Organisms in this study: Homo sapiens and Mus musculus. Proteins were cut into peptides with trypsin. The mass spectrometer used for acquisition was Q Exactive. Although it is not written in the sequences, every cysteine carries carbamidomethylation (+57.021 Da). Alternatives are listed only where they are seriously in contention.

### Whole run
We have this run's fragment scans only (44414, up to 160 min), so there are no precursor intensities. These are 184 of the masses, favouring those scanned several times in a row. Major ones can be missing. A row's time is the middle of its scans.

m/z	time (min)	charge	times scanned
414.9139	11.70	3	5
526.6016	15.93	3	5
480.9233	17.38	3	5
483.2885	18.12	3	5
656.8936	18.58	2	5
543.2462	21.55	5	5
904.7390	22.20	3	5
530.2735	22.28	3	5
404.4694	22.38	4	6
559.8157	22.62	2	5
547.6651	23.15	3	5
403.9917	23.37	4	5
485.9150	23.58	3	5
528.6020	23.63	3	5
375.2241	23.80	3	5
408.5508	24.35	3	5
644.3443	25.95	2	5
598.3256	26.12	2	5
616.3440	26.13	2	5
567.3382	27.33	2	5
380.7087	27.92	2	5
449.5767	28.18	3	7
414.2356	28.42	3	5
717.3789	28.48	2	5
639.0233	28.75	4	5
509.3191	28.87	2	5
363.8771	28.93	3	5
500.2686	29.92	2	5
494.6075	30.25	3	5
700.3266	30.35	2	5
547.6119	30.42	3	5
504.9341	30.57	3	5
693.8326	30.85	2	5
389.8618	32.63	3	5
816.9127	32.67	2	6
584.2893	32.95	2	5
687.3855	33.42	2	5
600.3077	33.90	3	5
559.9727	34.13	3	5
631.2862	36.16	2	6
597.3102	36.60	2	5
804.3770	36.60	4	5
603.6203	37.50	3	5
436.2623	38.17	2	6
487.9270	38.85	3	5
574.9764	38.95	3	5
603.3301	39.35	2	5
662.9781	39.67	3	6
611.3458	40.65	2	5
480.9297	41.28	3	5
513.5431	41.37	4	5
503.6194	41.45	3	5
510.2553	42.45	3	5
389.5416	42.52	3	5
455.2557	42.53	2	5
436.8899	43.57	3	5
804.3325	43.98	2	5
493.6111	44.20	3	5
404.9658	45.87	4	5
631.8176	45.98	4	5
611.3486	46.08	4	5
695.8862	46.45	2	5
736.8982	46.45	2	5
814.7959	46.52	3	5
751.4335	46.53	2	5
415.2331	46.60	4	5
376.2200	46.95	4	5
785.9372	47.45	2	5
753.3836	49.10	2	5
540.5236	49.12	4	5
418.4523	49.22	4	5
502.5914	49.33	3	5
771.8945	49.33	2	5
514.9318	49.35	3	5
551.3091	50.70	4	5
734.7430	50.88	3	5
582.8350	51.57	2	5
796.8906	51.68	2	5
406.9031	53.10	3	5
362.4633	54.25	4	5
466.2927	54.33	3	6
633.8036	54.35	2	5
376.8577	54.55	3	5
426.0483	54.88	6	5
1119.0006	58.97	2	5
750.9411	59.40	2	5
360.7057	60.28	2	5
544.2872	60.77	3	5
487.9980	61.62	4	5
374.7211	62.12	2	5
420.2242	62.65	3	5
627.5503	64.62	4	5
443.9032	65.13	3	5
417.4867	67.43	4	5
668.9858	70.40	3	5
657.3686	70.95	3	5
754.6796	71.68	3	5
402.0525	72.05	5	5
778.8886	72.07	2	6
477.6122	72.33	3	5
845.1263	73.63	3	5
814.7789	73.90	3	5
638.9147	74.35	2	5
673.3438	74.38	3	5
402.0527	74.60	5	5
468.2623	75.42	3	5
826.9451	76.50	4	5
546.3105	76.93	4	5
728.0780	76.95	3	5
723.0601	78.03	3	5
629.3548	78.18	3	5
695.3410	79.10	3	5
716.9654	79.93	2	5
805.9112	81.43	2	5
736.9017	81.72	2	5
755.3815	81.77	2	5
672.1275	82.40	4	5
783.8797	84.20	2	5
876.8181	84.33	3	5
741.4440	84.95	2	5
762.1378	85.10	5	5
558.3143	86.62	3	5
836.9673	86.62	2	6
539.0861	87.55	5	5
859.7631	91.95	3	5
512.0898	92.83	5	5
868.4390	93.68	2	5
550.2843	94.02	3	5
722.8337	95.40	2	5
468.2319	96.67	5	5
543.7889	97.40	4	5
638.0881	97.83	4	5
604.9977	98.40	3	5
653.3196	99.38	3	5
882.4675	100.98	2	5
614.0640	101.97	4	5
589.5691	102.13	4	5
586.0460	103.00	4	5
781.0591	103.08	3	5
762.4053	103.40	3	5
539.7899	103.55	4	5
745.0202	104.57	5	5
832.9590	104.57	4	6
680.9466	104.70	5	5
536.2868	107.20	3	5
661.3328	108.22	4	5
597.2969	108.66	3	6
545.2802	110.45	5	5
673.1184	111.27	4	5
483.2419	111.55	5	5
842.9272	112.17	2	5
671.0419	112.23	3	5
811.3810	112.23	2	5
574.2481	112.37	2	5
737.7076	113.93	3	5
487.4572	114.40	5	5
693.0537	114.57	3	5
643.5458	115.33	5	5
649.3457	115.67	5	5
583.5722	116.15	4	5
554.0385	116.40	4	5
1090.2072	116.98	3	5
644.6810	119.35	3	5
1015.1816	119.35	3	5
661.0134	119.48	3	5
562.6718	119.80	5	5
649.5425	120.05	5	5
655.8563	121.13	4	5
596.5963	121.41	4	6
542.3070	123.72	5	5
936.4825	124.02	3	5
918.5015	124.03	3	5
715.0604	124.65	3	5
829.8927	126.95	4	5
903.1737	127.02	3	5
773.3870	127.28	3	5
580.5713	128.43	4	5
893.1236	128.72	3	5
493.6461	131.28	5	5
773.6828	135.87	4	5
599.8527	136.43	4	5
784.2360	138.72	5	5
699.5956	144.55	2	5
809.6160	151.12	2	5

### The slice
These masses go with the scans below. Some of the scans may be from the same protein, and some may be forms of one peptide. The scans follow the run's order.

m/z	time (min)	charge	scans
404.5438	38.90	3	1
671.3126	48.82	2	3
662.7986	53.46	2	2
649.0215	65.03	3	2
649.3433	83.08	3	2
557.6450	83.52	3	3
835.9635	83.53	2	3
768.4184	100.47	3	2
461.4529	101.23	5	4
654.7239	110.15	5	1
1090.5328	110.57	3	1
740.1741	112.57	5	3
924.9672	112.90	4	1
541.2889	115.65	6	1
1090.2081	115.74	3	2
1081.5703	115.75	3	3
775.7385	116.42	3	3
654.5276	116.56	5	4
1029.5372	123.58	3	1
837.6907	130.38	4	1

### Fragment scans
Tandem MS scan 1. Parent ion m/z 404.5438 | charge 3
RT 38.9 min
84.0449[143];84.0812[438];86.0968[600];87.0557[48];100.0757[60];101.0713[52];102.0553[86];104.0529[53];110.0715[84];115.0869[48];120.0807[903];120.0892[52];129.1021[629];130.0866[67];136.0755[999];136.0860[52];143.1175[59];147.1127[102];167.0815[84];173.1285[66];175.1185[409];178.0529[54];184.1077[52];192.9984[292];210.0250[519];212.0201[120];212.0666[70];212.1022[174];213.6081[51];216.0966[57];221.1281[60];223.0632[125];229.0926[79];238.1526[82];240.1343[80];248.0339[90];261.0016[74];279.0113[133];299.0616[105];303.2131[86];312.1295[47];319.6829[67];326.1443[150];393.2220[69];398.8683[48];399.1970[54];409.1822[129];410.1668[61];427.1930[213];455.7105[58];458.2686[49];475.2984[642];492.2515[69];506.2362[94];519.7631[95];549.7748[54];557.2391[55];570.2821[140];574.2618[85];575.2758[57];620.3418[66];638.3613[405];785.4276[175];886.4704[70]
Top hit: PNNTFYATKR
Est. probability: 99%
Ion assignments:
immonium Y	136.0755
immonium F	120.0807
y4	475.2984
immonium K-NH3	84.0812
y1	175.1185
y5	638.3613
b4	427.1930
y6	785.4276
b2	212.1022
b3	326.1443
b4-H2O	409.1822
y2	303.2131
b5	574.2618
y4^2	238.1526
NN internal	229.0926
y7	886.4704
y8-NH3^2	492.2515
y6^2	393.2220
y5^2	319.6829
b4-NH3	410.1668
NT internal	216.0966
b5-NH3	557.2391
a4	399.1970
a2	184.1077
y4-NH3	458.2686
precursor-NH3^3	398.8683
immonium N	87.0557

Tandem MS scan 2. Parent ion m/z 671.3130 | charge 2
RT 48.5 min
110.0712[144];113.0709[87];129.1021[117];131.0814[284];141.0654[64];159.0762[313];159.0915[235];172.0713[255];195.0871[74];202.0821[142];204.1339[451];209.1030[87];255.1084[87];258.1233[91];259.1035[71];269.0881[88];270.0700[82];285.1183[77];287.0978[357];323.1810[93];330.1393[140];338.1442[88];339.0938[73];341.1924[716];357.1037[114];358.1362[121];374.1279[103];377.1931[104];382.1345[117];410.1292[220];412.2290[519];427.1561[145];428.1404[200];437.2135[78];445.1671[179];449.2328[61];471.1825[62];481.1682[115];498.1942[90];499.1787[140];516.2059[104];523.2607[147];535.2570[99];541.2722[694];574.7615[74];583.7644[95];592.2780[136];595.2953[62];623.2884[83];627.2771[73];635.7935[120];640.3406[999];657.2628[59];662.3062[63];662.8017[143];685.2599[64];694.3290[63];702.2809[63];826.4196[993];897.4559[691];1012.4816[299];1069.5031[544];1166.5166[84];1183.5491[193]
Top hit: ASNGDAWVEAHGK
Est. probability: 99%
Ion assignments:
y6	640.3406
y7	826.4196
y3	341.1924
y5	541.2722
y8	897.4559
y10	1069.5031
y4	412.2290
y2	204.1339
NGD internal	287.0978
b2	159.0762
y9	1012.4816
a2	131.0814
NG internal	172.0713
immonium W	159.0915
b5-NH3	428.1404
y11	1183.5491
b5	445.1671
y5-H2O	523.2607
b5-H2O	427.1561
immonium H	110.0712
precursor-NH3^2	662.8017
SN internal	202.0821
b6-NH3	499.1787
b4	330.1393
y11^2	592.2780
NGDA internal	358.1362
y12^2	635.7935
y1-H2O	129.1021
b6	516.2059
SNGD internal	374.1279
y10^2	535.2570
y11-NH3^2	583.7644
y3-H2O	323.1810
AW internal	258.1233
b6-H2O	498.1942
EAH internal	338.1442
b3-H2O	255.1084
AH internal	209.1030
y11-NH3	1166.5166
VEAH internal	437.2135
HG internal	195.0871
y12-NH3^2	627.2771
SNG internal	259.1035
b7-NH3	685.2599
b2-H2O	141.0654
b7	702.2809
precursor-H2O^2	662.3062
y8^2	449.2328

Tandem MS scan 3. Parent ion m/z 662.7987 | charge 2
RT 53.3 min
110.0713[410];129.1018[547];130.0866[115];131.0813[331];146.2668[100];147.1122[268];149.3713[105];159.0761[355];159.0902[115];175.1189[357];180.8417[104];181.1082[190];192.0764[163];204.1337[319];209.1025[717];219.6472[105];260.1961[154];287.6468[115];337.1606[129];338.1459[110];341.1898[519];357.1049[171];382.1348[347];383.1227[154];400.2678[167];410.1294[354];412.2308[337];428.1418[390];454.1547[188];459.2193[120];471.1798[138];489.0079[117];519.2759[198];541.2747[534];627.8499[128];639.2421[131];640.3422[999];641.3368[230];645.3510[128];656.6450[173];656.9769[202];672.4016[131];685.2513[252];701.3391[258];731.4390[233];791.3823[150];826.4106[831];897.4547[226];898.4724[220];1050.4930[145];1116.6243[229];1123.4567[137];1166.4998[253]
Relative to scan 2, the neutral mass is about 17.03 Da lighter. Recurring here: scan 2's b2, y2, y3, y4, y5, y6, y7 and y8. Shifted by that mass: scan 2's b5 to 428.1418, b7 to 685.2513, y11 to 1166.4998.
Top hit: ASN[Ammonia-loss]GDAWVEAHGK
Est. probability: 70%
Ion assignments:
y6	640.3422
y7	826.4106
AH internal	209.1025
y1-H2O	129.1018
y5	541.2747
y3	341.1898
immonium H	110.0713
b5	428.1418
b2	159.0761
b5-H2O	410.1294
y4	412.2308
a2	131.0813
y2	204.1337
y1	147.1122
y11	1166.4998
b7	685.2513
y8	897.4547
AH-CO internal	181.1082
SN[Ammonia-loss]GD internal	357.1049
y1-NH3	130.0866
immonium W	159.0902
EAH internal	338.1459

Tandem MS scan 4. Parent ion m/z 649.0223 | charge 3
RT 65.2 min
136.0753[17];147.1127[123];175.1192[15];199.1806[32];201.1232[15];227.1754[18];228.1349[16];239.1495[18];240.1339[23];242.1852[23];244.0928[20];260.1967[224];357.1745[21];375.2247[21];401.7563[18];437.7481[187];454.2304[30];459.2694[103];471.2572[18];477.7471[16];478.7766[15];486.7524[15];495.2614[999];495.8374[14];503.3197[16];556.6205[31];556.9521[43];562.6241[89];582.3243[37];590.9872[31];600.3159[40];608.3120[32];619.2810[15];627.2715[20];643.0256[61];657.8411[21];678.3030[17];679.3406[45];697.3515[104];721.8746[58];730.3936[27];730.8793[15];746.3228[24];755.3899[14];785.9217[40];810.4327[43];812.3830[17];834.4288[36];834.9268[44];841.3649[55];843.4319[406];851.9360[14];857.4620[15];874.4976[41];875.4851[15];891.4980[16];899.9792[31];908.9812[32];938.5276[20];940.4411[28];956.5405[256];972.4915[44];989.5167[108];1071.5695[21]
Top hit: LIGRRYDDPEVQKDIK
Est. probability: 99%
Ion assignments:
b8^2	495.2614
b14^2	843.4319
y8	956.5405
y2	260.1967
b7^2	437.7481
y1	147.1127
b8	989.5167
PEVQKD internal	697.3515
precursor-H2O^3	643.0256
b12^2	721.8746
b14-NH3^2	834.9268
b8-NH3	972.4915
b7	874.4976
b13^2	785.9217
PEVQK internal	582.3243
b14-H2O^2	834.4288
a2	199.1806
b10^2	608.3120
b15^2	899.9792
PEVQ internal	454.2304
y2-H2O	242.1852
y9	1071.5695
y3	375.2247
EVQ internal	357.1745
b11^2	657.8411
y8-H2O	938.5276
b2	227.1754
VQKD internal	471.2572
immonium Y	136.0753
y4	503.3197
VQ internal	228.1349
b7-NH3	857.4620
b8-NH3^2	486.7524
y8^2	478.7766

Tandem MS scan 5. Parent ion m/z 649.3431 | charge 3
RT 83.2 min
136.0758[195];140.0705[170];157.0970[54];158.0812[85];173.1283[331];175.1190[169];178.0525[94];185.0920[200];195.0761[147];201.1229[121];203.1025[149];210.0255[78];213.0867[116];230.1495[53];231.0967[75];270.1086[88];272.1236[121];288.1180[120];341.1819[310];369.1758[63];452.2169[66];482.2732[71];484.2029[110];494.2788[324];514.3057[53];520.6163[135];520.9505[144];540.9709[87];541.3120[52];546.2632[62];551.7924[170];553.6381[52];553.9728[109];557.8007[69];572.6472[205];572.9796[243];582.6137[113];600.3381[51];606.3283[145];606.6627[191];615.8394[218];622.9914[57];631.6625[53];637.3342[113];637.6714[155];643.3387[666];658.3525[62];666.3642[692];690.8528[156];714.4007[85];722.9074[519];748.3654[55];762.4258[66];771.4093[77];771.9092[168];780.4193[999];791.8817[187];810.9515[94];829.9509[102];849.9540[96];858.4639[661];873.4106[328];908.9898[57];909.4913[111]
Top hit: ETGVDLTKDNMALQRVR
Est. probability: 99%
Ion assignments:
y13^2	780.4193
y11^2	666.3642
precursor-H2O^3	643.3387
y15^2	858.4639
y12^2	722.9074
y8^2	494.2788
y15^3+i	572.9796
y10^2	615.8394
y15^3	572.6472
y16^3+i	606.6627
y9^2	551.7924
y1	175.1190
y13-NH3^2	771.9092
a2	203.1025
y16^3	606.3283
GVD internal	272.1236
b3	288.1180
b2-H2O	213.0867
y16^2+i	909.4913
b5-H2O	484.2029
y14^2	829.9509
y15-NH3^2	849.9540
b3-H2O	270.1086
y13-H2O^2	771.4093
b2	231.0967
b4-H2O	369.1758
y16^2	908.9898
GV internal	157.0970
TK internal	230.1495
y14^3	553.6381

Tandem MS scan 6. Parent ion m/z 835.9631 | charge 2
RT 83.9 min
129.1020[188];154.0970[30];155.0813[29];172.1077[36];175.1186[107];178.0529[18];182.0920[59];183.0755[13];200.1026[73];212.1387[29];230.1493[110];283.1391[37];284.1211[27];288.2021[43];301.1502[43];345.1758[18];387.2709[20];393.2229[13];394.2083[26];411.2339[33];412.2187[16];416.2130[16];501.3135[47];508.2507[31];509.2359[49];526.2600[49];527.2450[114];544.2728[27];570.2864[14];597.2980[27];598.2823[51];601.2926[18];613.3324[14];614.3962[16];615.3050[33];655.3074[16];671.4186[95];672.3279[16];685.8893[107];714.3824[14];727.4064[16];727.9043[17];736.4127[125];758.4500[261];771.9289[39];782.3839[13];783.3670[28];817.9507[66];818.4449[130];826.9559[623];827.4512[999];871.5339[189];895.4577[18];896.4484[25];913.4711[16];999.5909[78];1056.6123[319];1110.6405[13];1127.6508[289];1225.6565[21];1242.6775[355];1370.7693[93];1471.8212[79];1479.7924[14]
Top hit: QATKDAGQISGLNVLR
Est. probability: 99%
Ion assignments:
precursor-NH3^2	827.4512
precursor-H2O^2	826.9559
y12	1242.6775
y10	1056.6123
y11	1127.6508
y7	758.4500
y8	871.5339
y14^2	736.4127
b5-NH3	527.2450
TK internal	230.1493
y1	175.1186
y13^2	685.8893
y6	671.4186
y13	1370.7693
y14	1471.8212
y9	999.5909
b2	200.1026
b2-H2O	182.0920
b6-NH3	598.2823
b5-H2O	526.2600
y4	501.3135
y2	288.2021
b3	301.1502
y15^2	771.9289
b3-H2O	283.1391
a2	172.1077
b6	615.3050
b4-H2O	411.2339
TK-H2O internal	212.1387
b8-NH3	783.3670
b6-H2O	597.2980
b3-NH3	284.1211
b5	544.2728
b9-NH3	896.4484
y12-NH3	1225.6565
y3	387.2709
b9-H2O	895.4577
TKD internal	345.1758
y14-NH3^2	727.9043
y5	614.3962
b7-NH3	655.3074
b9	913.4711
y14-H2O^2	727.4064
ATKD internal	416.2130
b4-NH3	412.2187
b7	672.3279
y12-NH3^2	613.3324
b8-H2O	782.3839
b2-NH3	183.0755

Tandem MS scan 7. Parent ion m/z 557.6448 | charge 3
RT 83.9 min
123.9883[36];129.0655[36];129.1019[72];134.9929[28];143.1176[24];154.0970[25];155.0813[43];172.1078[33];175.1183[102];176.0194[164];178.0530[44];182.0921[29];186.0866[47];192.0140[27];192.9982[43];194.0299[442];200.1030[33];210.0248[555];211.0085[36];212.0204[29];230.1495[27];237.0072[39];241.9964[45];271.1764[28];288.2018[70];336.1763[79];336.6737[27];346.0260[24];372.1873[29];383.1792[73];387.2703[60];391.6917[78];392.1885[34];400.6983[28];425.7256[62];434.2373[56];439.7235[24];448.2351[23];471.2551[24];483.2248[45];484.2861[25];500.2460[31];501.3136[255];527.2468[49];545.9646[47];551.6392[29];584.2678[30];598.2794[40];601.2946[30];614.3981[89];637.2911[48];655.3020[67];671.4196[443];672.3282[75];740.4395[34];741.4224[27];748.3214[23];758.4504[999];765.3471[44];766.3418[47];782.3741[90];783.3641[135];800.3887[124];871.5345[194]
Same neutral mass as scan 6, in a different charge state and at about the same time. The peaks in common include that scan's y1, y2, y3, y4, y5, y6, y7 and y8.
Top hit: QATKDAGQISGLNVLR
Est. probability: 98%
Ion assignments:
y7	758.4504
y6	671.4196
y4	501.3136
y8	871.5345
b8-NH3	783.3641
b8	800.3887
y1	175.1183
b8-H2O	782.3741
y5	614.3981
b8-H2O^2	391.6917
b7	672.3282
y2	288.2018
b7-NH3	655.3020
y3	387.2703
b5-NH3	527.2468
GQ internal	186.0866
b6-NH3	598.2794
AG internal	129.0655
y7-H2O	740.4395
b8-NH3^2	392.1885
a2	172.1078
b2	200.1030
precursor-H2O^3	551.6392
b2-H2O	182.0921
KDAG internal	372.1873
y2-NH3	271.1764
b8^2	400.6983
TK internal	230.1495
y7-NH3	741.4224
y4-NH3	484.2861
b9-H2O^2	448.2351

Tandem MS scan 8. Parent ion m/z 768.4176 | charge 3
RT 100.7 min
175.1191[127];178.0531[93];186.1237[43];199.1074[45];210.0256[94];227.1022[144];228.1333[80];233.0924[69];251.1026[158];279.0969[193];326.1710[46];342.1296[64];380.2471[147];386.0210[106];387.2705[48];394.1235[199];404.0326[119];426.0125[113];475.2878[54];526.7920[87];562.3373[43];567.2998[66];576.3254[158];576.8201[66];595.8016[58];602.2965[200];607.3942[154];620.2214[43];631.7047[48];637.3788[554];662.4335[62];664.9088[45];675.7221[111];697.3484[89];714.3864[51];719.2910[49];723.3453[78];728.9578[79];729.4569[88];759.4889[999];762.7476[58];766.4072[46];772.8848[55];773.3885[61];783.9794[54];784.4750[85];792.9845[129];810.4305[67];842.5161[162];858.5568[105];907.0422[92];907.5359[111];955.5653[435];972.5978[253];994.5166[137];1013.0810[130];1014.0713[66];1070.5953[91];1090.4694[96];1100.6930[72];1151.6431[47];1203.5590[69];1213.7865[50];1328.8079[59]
Top hit: YDDPEVQKDIKNVPFKIVR
Est. probability: 99%
Ion assignments:
y6	759.4889
y16^3	637.3788
y16^2	955.5653
y8	972.5978
b3	394.1235
b2	279.0969
y14^2	842.5161
a2	251.1026
y10^2	607.3942
y6^2	380.2471
PE internal	227.1022
y17^2	1013.0810
y13^2	792.9845
y1	175.1191
y17^3	675.7221
y15^2+i	907.5359
y7	858.5568
b9	1090.4694
y15^2	907.0422
y18^2	1070.5953
PEVQKD internal	697.3484
y12^2+i	729.4569
y13-NH3^2	784.4750
VQ internal	228.1333
y12^2	728.9578
b12^2	723.3453
y9	1100.6930
b10	1203.5590
DPE internal	342.1296
y5	662.4335
b13^2+i	773.3885
y11	1328.8079
precursor-NH3^3	762.7476
b13^2	772.8848
y13-H2O^2	783.9794
y10	1213.7865
b6	719.2910
y3	387.2705
PEV internal	326.1710
PE-CO internal	199.1074
y11^2	664.9088
b5	620.2214

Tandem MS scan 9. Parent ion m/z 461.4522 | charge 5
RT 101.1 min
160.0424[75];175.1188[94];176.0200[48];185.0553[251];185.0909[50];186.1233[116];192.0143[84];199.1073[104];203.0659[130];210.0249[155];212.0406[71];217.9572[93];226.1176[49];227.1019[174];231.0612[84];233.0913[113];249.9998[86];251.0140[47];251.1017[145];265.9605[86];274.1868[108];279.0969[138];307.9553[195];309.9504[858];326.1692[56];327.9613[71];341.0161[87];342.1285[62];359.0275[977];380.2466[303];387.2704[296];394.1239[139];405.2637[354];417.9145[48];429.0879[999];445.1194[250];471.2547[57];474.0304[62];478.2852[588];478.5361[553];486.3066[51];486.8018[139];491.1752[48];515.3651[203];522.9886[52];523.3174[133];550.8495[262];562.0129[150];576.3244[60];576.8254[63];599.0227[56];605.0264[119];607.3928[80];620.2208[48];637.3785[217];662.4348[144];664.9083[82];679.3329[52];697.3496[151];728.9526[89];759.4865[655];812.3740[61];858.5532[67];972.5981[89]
Same neutral mass as scan 8, at another charge and at about the same time. The peaks in common include that scan's y6, y6^2, y7, y8, y10^2, y11^2, y12^2 and y16^3.
Top hit: YDDPEVQKDIKNVPFKIVR
Est. probability: 99%
Ion assignments:
y6	759.4865
y8-NH3^2	478.2852
y10^3	405.2637
y6^2	380.2466
y3	387.2704
y9^2	550.8495
y16^3	637.3785
y4	515.3651
PE internal	227.1019
PEVQKD internal	697.3496
y14^3	562.0129
a2	251.1017
y5	662.4348
y8^2	486.8018
b3	394.1239
b2	279.0969
DD-CO internal	203.0659
y15^3	605.0264
y2	274.1868
PE-CO internal	199.1073
y1	175.1188
y12^2	728.9526
y8	972.5981
DD internal	231.0612
y11^2	664.9083
y10^2	607.3928
y7	858.5532
DPE internal	342.1285
VQKD internal	471.2547
PEV internal	326.1692
y12^3	486.3066
b5	620.2208
b4	491.1752

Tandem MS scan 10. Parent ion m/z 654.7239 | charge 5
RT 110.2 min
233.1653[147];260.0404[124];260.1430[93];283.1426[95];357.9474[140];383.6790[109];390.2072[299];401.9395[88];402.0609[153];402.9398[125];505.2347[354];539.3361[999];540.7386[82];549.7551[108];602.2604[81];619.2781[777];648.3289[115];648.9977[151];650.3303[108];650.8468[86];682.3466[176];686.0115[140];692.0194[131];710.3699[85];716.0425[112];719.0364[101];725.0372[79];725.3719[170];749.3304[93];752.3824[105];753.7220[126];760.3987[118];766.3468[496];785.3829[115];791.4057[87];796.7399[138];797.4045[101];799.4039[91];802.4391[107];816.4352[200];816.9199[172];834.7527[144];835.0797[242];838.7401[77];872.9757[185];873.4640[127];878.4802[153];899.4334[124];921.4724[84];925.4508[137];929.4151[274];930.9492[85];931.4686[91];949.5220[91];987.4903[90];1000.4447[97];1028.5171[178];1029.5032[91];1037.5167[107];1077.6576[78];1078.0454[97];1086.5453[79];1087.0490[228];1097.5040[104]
Top hit: MKETAEN[Deamidated]YLGHTAKNAVITVPAYFNDSQR
Est. probability: 40%
Not ruled out: MKETAENYLGHTAKN[Deamidated]AVITVPAYFNDSQR [40%]
Ion assignments, taking the likeliest candidate:
y5	619.2781
y6	766.3468
y4	505.2347
y3	390.2072
y7	929.4151
b20^2	1087.0490
b19-H2O^2	1028.5171
b20^3+i	725.3719
b19^3	692.0194
y6^2	383.6790
b19^2	1037.5167
y9	1097.5040
b20-H2O^2	1078.0454
y8	1000.4447
b2	260.1430
y6-NH3	749.3304
y9-NH3^2	540.7386
y5-NH3	602.2604
b20^3	725.0372
y20-NH3^2	1086.5453

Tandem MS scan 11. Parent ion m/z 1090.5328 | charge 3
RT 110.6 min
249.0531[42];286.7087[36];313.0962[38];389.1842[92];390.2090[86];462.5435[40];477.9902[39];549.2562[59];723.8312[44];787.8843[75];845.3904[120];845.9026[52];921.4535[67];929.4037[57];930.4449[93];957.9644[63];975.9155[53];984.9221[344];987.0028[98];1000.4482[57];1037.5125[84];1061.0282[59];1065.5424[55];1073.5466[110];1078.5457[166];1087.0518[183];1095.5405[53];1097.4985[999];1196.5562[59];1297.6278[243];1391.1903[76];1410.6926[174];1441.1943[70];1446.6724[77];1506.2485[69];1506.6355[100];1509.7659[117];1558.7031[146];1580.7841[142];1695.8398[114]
Top hit: MKETAENYLGHTAKN[Deamidated]AVITVPAYFNDSQR
Est. probability: 90%
Ion assignments:
y9	1097.4985
y11	1297.6278
b20^2	1087.0518
y12	1410.6926
b20-NH3^2	1078.5457
y14	1580.7841
b15^2	845.3904
y13	1509.7659
y15	1695.8398
b18^2	987.0028
b17^2	930.4449
b3	389.1842
y3	390.2090
b19^2	1037.5125
b13	1446.6724
b14^2	787.8843
y26^2	1441.1943
b17-H2O^2	921.4535
y9^2	549.2562
y10	1196.5562
y8	1000.4482
y7	929.4037
y20^2	1095.5405
b13^2	723.8312

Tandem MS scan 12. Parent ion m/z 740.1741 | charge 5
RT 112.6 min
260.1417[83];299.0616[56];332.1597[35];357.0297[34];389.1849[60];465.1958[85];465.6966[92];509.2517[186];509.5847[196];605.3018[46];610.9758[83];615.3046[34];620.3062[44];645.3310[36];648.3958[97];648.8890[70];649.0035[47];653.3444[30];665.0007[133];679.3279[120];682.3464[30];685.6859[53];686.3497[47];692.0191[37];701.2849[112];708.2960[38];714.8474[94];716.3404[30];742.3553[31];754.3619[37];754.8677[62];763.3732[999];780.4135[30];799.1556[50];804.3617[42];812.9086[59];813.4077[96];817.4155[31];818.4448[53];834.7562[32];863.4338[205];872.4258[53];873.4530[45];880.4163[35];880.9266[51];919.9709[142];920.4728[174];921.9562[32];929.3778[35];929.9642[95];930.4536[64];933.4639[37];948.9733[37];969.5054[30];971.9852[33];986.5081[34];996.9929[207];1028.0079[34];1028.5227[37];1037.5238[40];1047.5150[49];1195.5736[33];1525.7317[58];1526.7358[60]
Top hit: MKETAENYLGHTAKNAVITVPAYFNDSQRQATK
Est. probability: 90%
Ion assignments:
y13^2	763.3732
y15^2	863.4338
y13^3+i	509.5847
y13^3	509.2517
y16^2+i	920.4728
y16^2	919.9709
y11^2	679.3279
y14^2+i	813.4077
b17^2	929.9642
y12^2	714.8474
b2	260.1417
y13-NH3^2	754.8677
b3	389.1849
y13+i	1526.7358
y14^2	812.9086
y13	1525.7317
y7	818.4448
y9	1047.5150
b17^3	620.3062
b7	804.3617
PAYFND internal	708.2960
y13-H2O^2	754.3619
y8	933.4639
b19-NH3^2	1028.5227
b16^2	880.4163
PAY internal	332.1597
b19-H2O^2	1028.0079
b18^2	986.5081
y17^2	969.5054

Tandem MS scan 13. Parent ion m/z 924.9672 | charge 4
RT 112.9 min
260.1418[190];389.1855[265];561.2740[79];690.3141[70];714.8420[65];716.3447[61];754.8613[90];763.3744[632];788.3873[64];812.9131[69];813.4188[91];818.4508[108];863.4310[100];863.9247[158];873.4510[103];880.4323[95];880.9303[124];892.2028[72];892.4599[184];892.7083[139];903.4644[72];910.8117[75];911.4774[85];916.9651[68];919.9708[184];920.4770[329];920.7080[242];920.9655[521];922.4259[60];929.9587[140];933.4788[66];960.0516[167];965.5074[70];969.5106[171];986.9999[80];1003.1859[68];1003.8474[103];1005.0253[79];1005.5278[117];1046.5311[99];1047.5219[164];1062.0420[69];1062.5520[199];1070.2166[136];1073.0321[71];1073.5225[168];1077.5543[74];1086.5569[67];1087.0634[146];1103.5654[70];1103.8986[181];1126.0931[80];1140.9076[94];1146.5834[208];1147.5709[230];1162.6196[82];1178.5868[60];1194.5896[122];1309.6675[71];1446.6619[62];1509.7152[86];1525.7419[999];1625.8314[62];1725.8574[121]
Same neutral mass as scan 12, in a different charge state and at about the same time. The peaks in common include that scan's y9, y12^2, y13, y13^2, y14^2, y15^2, y16^2 and y17^2.
Top hit: MKETAENYLGHTAKNAVITVPAYFNDSQRQATK
Est. probability: 99%
Ion assignments:
y13	1525.7419
y13^2	763.3744
b17-H2O^2	920.9655
precursor-H2O^4	920.4770
b3	389.1855
precursor-NH3^4	920.7080
y31^3	1146.5834
b2	260.1418
y32^4+i	892.4599
y16^2	919.9708
y30^3+i	1103.8986
y17^2	969.5106
y9	1047.5219
y15^2+i	863.9247
b20^2+i	1087.0634
b17^2	929.9587
y32^4+2i	892.7083
b16^2+i	880.9303
y10	1194.5896
y15	1725.8574
y18^2+i	1005.5278
y7	818.4508
y15^2	863.4310
b16^2	880.4323
y14^2+i	813.4188
y13-NH3^2	754.8613
y16-NH3^2	911.4774
y20^2	1126.0931
y18^2	1005.0253
b5	561.2740
y25^3	910.8117
b20-H2O^2	1077.5543
y32^4	892.2028
y30^3	1103.5654
b6	690.3141
y14^2	812.9131
y19^2	1062.0420
y27^3	1003.1859
b20^2	1086.5569
y8	933.4788
y12^2	714.8420
b29^2	1625.8314
b13	1446.6619

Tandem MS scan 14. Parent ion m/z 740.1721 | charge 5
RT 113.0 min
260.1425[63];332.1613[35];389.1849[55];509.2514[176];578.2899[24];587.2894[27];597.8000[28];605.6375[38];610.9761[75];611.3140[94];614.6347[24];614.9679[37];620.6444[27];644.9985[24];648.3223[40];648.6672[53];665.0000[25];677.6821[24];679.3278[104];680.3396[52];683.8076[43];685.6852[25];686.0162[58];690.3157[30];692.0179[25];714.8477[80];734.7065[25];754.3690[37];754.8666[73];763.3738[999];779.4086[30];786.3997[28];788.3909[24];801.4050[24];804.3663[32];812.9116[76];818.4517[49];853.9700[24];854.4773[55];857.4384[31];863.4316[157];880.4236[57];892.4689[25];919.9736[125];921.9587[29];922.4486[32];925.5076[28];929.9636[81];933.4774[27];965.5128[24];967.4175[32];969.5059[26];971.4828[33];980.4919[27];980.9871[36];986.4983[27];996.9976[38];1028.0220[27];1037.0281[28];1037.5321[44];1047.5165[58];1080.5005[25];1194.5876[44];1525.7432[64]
Same precursor as scan 12 and at about the same time. Shared peaks include scan 12's y12^2, y13, y13^2, y13^3, y14^2, y15^2, y16^2 and y17^2.
Top hit: MKETAENYLGHTAKNAVITVPAYFNDSQRQATK
Est. probability: 99%
Ion assignments:
y13^2	763.3738
y13^3	509.2514
y15^2	863.4316
y16^2	919.9736
y11^2	679.3278
b17^2	929.9636
y12^2	714.8477
y14^2	812.9116
y13-NH3^2	754.8666
y13	1525.7432
b2	260.1425
y9	1047.5165
b16^2	880.4236
b3	389.1849
y7	818.4517
b19^2+i	1037.5321
y10	1194.5876
y13-H2O^2	754.3690
PAY internal	332.1613
b8	967.4175
b7	804.3663
b6	690.3157
b19^2	1037.0281
y10^2	597.8000
b19-H2O^2	1028.0220
y8	933.4774
b16^3	587.2894
b18^2	986.4983
y17^2	969.5059
b9	1080.5005

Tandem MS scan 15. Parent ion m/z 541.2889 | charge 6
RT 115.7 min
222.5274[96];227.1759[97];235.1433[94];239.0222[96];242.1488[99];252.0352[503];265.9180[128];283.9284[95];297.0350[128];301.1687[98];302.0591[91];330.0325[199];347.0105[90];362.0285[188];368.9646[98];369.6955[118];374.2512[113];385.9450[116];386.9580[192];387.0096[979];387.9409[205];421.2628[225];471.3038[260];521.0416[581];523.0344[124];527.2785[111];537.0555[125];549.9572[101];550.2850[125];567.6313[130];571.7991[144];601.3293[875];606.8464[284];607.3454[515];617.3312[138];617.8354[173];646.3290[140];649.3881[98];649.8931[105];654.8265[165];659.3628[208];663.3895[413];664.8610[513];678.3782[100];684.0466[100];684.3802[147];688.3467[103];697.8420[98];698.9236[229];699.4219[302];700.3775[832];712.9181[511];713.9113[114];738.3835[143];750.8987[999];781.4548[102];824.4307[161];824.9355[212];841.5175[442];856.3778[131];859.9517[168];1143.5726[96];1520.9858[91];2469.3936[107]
Top hit: VLENAEGARTTPSVVAFTADGERLVGMPAKR
Est. probability: 90%
Ion assignments:
y14^2	750.8987
PSVVAF internal	601.3293
y13^2	700.3775
y11^2	607.3454
y12^2	664.8610
y4	471.3038
y15^2+i	824.9355
y6	659.3628
y16^2	859.9517
b13-H2O^2	654.8265
y15^2	824.4307
b11^2	571.7991
y3	374.2512
b5	527.2785
y15^3	549.9572

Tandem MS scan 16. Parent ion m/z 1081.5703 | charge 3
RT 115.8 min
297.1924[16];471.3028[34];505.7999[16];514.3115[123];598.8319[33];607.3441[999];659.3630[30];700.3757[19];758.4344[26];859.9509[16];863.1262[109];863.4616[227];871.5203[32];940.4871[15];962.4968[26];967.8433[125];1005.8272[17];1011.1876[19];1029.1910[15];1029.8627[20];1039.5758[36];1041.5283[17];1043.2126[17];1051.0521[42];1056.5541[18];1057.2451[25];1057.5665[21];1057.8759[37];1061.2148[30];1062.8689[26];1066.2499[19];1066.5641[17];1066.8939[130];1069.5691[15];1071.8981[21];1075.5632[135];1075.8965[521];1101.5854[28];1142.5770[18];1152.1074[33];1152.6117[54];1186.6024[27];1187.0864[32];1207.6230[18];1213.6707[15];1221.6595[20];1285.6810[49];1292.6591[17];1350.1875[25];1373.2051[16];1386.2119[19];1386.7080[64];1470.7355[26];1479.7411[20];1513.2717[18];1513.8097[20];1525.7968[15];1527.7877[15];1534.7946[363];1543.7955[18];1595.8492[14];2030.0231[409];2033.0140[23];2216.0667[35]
The same neutral mass as scan 15, in a different charge state and at about the same time. Shared peaks include scan 15's y4, y6, y11^2, y13^2 and y16^2.
Top hit: VLENAEGARTTPSVVAFTADGERLVGMPAKR
Est. probability: 90%
Ion assignments:
y11^2	607.3441
precursor-NH3^3	1075.8965
b20	2030.0231
b30^2	1534.7946
precursor-H2O^3	1075.5632
y9^2	514.3115
b27^2	1386.7080
y22^2+i	1152.6117
y25-NH3^2	1285.6810
y20^2	1051.0521
b22	2216.0667
y4	471.3028
y11-NH3^2	598.8319
y22^2	1152.1074
y8	871.5203
y6	659.3630
y21^2	1101.5854
b23^2	1186.6024
b29^2	1470.7355
y7	758.4344
y26-NH3^2	1350.1875
y23-NH3^2	1221.6595
y13^2	700.3757
b11	1142.5770
b25^2	1292.6591
b10	1041.5283
y9-NH3^2	505.7999
y16^2	859.9509
PAK internal	297.1924
b9	940.4871
y11	1213.6707
b30-H2O^2	1525.7968
b16	1595.8492

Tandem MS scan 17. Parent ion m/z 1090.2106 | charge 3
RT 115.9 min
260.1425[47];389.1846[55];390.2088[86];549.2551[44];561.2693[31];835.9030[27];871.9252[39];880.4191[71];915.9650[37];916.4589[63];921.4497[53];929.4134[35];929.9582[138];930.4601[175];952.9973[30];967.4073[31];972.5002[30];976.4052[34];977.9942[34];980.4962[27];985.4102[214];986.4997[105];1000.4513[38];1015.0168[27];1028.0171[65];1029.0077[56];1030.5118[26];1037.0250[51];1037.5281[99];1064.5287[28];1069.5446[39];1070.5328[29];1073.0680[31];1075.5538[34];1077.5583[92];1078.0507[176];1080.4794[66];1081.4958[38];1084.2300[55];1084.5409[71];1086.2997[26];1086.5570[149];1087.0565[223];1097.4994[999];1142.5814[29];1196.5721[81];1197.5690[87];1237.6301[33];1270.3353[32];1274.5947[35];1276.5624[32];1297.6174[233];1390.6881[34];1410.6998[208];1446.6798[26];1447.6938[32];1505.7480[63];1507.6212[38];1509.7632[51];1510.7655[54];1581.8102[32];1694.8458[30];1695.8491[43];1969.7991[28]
Relative to scan 11, this peptide measures about 0.97 Da lighter. The peaks in common include that scan's y7, y8, y9, y9^2, y10, y11, y12 and y13. Shifted by that mass, divided by the ion's charge: scan 11's b17^2 to 929.9582, b18^2 to 986.4997, b19^2 to 1037.0250, b20^2 to 1086.5570, y15 to 1694.8458.
Top hit: MKETAENYLGHTAKNAVITVPAYFNDSQR
Est. probability: 99%
Ion assignments:
y9	1097.4994
y11	1297.6174
b20^2+i	1087.0565
y12	1410.6998
b20-NH3^2	1078.0507
b17^2+i	930.4601
b20^2	1086.5570
b17^2	929.9582
b18^2	986.4997
b19^2+i	1037.5281
b20-H2O^2	1077.5583
y10+i	1197.5690
y3	390.2088
y10	1196.5721
b16^2	880.4191
y9-NH3	1080.4794
b19-H2O^2	1028.0171
b3	389.1846
y13+i	1510.7655
b17-NH3^2	921.4497
y13	1509.7632
b19^2	1037.0250
b2	260.1425
y9^2	549.2551
y15+i	1695.8491
y8	1000.4513
y7	929.4134
b18-NH3^2	977.9942
b5	561.2693
y15	1694.8458
b15-H2O^2	835.9030

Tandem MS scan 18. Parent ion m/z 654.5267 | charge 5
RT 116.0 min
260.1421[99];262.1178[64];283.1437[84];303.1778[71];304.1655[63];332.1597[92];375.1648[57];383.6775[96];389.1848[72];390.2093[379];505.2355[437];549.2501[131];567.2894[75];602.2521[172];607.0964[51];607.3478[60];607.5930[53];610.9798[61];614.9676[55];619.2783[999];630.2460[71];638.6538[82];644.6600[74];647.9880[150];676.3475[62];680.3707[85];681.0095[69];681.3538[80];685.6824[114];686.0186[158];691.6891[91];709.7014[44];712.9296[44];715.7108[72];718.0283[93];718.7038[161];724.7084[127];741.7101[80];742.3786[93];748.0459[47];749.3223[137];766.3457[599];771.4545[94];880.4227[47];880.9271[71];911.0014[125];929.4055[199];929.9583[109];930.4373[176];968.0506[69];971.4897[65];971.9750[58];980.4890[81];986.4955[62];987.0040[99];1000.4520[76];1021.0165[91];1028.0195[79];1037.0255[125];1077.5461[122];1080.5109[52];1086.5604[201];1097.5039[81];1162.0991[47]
The same neutral mass as scan 17, at another charge and at about the same time. The peaks in common include that scan's b18^2, b19^2, b20^2, y3, y7, y8, y9 and y9^2.
Top hit: MKETAENYLGHTAKNAVITVPAYFNDSQR
Est. probability: 99%
Ion assignments:
y5	619.2783
y6	766.3457
y4	505.2355
y3	390.2093
b20^2	1086.5604
y7	929.4055
y5-NH3	602.2521
y6-NH3	749.3223
y9^2	549.2501
b20^3	724.7084
b19^2	1037.0255
b20-H2O^2	1077.5461
b17^2	929.9583
b18^2+i	987.0040
b2	260.1421
y6^2	383.6775
PAY internal	332.1597
b19^3	691.6891
y9	1097.5039
b19-H2O^2	1028.0195
y8	1000.4520
b3	389.1848
y2	303.1778
b16^2+i	880.9271
FN internal	262.1178
b18^2	986.4955
y6-NH3^2	375.1648
b9	1080.5109
b22-NH3^2	1162.0991
b16^2	880.4227

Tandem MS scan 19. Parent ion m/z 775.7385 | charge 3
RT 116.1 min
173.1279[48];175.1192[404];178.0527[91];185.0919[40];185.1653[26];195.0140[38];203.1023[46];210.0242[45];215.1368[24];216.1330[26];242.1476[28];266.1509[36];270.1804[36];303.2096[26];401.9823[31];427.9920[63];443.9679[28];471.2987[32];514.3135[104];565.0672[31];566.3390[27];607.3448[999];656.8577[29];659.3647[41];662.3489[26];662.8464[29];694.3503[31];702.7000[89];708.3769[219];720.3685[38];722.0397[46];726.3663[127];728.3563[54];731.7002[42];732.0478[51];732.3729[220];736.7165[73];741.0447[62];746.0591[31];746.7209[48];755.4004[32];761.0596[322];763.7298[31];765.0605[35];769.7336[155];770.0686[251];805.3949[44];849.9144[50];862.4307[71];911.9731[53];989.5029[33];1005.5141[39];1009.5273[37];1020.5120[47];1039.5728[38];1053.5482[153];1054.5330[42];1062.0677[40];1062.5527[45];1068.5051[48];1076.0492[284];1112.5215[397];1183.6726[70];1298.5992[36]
Top hit: TTPSVVAFTADGERLVGMPAKR plus a sodium ion in place of a proton (+21.982 Da), site not determined
Est. probability: 40%
Ion assignments:
y11^2	607.3448
y1	175.1192
b11	1112.5215
b21^2	1076.0492
precursor-NH3^3	770.0686
y20^3	708.3769
precursor-H2O^3	769.7336
y20-NH3^2	1053.5482
y9^2	514.3135
b17^2	862.4307
y17-NH3^2	911.9731
b2	203.1023
y6	659.3647
b2-H2O	185.0919
y20^2	1062.0677
VVA internal	270.1804
b13	1298.5992
y4	471.2987
y2	303.2096

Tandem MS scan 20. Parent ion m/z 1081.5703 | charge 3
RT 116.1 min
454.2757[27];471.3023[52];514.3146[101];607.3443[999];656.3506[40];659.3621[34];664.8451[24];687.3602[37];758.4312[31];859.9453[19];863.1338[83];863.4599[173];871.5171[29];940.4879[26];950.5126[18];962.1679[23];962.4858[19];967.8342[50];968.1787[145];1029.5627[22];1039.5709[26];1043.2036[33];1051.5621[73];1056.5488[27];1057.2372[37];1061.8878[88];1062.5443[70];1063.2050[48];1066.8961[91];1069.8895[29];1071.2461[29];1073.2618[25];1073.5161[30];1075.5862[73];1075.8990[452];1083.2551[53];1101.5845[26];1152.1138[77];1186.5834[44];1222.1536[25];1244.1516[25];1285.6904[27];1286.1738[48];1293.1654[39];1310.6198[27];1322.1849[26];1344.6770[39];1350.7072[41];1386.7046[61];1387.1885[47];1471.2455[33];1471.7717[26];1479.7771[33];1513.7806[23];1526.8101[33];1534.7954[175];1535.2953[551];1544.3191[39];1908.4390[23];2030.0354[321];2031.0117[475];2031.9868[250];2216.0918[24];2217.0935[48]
The same precursor as scan 16 and at about the same time. Recurring here: that scan's y6, y7, y8, y9^2, y11^2, y16^2, y21^2 and y22^2.
Top hit: VLENAEGARTTPSVVAFTADGERLVGMPAKR
Est. probability: 90%
Ion assignments:
y11^2	607.3443
b30^2+i	1535.2953
precursor-NH3^3	1075.8990
b20	2030.0354
b30^2	1534.7954
y9^2	514.3146
y22^2	1152.1138
b27^2	1386.7046
y4	471.3023
y28^3	967.8342
b22+i	2217.0935
b23^2	1186.5834
y12-NH3^2	656.3506
y6	659.3621
y7	758.4312
y8	871.5171
y4-NH3	454.2757
y25-NH3^2	1285.6904
b9	940.4879
y21^2	1101.5845
b22	2216.0918
y16^2	859.9453
y18-NH3^2	950.5126

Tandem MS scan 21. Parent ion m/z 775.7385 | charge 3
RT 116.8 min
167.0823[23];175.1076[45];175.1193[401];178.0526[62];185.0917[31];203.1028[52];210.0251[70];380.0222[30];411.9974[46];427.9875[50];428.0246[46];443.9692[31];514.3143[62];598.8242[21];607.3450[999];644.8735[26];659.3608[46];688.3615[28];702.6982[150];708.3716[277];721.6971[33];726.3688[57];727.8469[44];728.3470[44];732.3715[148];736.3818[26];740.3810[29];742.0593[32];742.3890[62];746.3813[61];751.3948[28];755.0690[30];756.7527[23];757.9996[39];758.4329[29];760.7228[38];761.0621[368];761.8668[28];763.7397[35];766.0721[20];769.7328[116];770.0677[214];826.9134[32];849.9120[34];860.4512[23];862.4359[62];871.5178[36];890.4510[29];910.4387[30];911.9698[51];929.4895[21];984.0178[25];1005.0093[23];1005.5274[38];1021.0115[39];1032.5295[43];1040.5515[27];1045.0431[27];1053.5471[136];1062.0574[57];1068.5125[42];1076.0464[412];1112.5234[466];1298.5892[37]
Top hit: TTPSVVAFTADGERLVGMPAKR + a sodium ion in place of a proton (+21.982 Da) (site open)
Est. probability: 40%
Ion assignments:
y11^2	607.3450
b11	1112.5234
b21^2	1076.0464
y1	175.1193
y20^3	708.3716
precursor-NH3^3	770.0677
y20-NH3^2	1053.5471
precursor-H2O^3	769.7328
y21^3+i	742.3890
b17^2	862.4359
y9^2	514.3143
y20^2	1062.0574
b2	203.1028
y17-NH3^2	911.9698
y6	659.3608
a2	175.1076
b14^2+i	728.3470
b14^2	727.8469
b13	1298.5892
y8	871.5178
y15-NH3^2	826.9134
y21^3	742.0593
b2-H2O	185.0917
y7	758.4329
y19-NH3^2	1005.0093

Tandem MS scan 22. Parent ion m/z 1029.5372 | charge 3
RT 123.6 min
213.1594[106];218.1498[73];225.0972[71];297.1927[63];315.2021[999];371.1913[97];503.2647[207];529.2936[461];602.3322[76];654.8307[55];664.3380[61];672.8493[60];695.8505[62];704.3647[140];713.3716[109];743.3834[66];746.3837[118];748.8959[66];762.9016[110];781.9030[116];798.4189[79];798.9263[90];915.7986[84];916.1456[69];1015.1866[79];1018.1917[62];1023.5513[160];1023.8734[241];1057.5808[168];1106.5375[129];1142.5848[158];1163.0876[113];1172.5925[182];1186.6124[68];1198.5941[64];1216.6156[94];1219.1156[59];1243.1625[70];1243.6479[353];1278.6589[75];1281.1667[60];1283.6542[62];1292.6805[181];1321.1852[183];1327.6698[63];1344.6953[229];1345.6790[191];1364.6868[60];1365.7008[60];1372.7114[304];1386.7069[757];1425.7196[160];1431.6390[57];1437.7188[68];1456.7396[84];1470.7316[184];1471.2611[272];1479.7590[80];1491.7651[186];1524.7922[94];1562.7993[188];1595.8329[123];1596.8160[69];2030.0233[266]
Compared with scan 16, this peptide measures about 156.10 Da lighter. Recurring here: that scan's b11, b16, b20, b23^2, b25^2, b27^2 and b29^2. Shifted by that mass, divided by the ion's charge: scan 16's y4 to 315.2021 (y3 here), y6 to 503.2647 (y5 here), y7 to 602.3322 (y6 here), y11 to 1057.5808 (y10 here), y11^2 to 529.2936 (y10^2 here).
Top hit: VLENAEGARTTPSVVAFTADGERLVGMPAK
Est. probability: 99%
Ion assignments:
y3	315.2021
b27^2	1386.7069
y10^2	529.2936
y12	1243.6479
b20	2030.0233
precursor-NH3^3	1023.8734
y13	1344.6953
y5	503.2647
y15	1562.7993
y14	1491.7651
b29^2	1470.7316
b26^2	1321.1852
y11	1172.5925
b25^2	1292.6805
y10	1057.5808
b14	1425.7196
y20^2	1023.5513
b11	1142.5848
b14-H2O^2	704.3647
b16	1595.8329
y14^2	746.3837
y15^2	781.9030
b15^2	762.9016
b14^2	713.3716
b2	213.1594
b15	1524.7922
b16^2+i	798.9263
y27^3	915.7986
b16^2	798.4189
y6	602.3322
y2	218.1498
y28^2	1437.7188
b23^2	1186.6124
y13-NH3	1327.6698
y3-H2O	297.1927
b25-H2O^2	1283.6542
y13-NH3^2	664.3380
y13^2	672.8493
y27-NH3^2	1364.6868
b13-H2O^2	654.8307

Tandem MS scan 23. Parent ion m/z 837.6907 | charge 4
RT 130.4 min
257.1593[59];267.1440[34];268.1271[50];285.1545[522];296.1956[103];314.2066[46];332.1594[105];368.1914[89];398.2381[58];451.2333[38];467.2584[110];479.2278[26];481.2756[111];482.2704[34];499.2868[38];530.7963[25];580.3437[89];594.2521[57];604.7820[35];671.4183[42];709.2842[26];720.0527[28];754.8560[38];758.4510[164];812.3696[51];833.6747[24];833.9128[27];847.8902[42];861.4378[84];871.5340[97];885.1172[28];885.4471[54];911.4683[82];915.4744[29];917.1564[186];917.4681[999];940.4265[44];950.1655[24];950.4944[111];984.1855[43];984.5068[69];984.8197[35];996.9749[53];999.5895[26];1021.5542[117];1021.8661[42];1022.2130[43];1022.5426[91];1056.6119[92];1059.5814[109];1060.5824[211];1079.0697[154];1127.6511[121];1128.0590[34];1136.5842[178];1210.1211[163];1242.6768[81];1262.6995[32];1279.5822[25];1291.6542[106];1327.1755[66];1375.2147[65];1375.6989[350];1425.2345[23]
Against scan 7, this peptide measures about 1676.82 Da heavier. Recurring here: scan 7's y6, y7 and y8.
Top hit: NAVITVPAYFN[Deamidated]DSQRQATKDAGQISGLNVLR
Est. probability: 98%
Ion assignments:
y25^3	917.4681
b3	285.1545
y25^2	1375.6989
y21^2	1136.5842
y7	758.4510
y22^2	1210.1211
y20^2	1079.0697
y11	1127.6511
y19^2	1021.5542
y26^3	950.4944
b5-H2O	481.2756
y23^2	1291.6542
PAY internal	332.1594
VIT-H2O internal	296.1956
y8	871.5340
y10	1056.6119
b6-H2O	580.3437
y23^3	861.4378
y12	1242.6768
y24^2	1327.1755
a3	257.1593
b4	398.2381
PAYFN[Deamidated] internal	594.2521
y24^3+i	885.4471
b3-NH3	268.1271
VIT internal	314.2066
y27^3	984.1855
y28^3	1021.8661
y6	671.4183
b5	499.2868
b3-H2O	267.1440
y21-NH3^2	1128.0590
y24^3	885.1172
PAYFN[Deamidated]D internal	709.2842
PAYF internal	479.2278
y9	999.5895
y26^2	1425.2345

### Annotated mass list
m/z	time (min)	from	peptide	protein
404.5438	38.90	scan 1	PNNTFYATKR	HSPA9
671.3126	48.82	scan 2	ASNGDAWVEAHGK	HSPA9
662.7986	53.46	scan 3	ASN[Ammonia-loss]GDAWVEAHGK (uncertain)	HSPA9, if the peptide is right
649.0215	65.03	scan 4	LIGRRYDDPEVQKDIK	HSPA9
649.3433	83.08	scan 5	ETGVDLTKDNMALQRVR	HSPA9
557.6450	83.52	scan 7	QATKDAGQISGLNVLR	HSPA9
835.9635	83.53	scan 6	QATKDAGQISGLNVLR	HSPA9
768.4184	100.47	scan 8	YDDPEVQKDIKNVPFKIVR	HSPA9
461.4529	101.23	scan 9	YDDPEVQKDIKNVPFKIVR	HSPA9
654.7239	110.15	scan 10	MKETAEN[Deamidated]YLGHTAKNAVITVPAYFNDSQR (only a guess)	HSPA9, if the peptide is right
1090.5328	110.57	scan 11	MKETAENYLGHTAKN[Deamidated]AVITVPAYFNDSQR	HSPA9
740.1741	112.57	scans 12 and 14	MKETAENYLGHTAKNAVITVPAYFNDSQRQATK	HSPA9
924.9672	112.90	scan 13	MKETAENYLGHTAKNAVITVPAYFNDSQRQATK	HSPA9
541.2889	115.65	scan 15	VLENAEGARTTPSVVAFTADGERLVGMPAKR	HSPA9
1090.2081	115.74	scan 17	MKETAENYLGHTAKNAVITVPAYFNDSQR	HSPA9
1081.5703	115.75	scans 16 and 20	VLENAEGARTTPSVVAFTADGERLVGMPAKR	HSPA9
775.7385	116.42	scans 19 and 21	TTPSVVAFTADGERLVGMPAKR with a sodium ion in place of a proton (+21.982 Da); the site is not settled (only a guess)	HSPA9, if the peptide is right
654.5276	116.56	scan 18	MKETAENYLGHTAKNAVITVPAYFNDSQR	HSPA9
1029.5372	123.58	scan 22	VLENAEGARTTPSVVAFTADGERLVGMPAK	HSPA9
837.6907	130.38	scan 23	NAVITVPAYFN[Deamidated]DSQRQATKDAGQISGLNVLR	HSPA9

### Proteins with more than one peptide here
- Scans 1, 2, 4, 5, 6, 7, 8, 9, 11, 12, 13, 14, 15, 16, 17, 18, 20, 22 and 23: 11 peptides of Stress-70 protein, mitochondrial (HSPA9, P38646). These scans cover residues 77-107, 113-159, 174-218 and 293-309 of its 679 residues. Scans 3, 10, 19 and 21 may belong here too.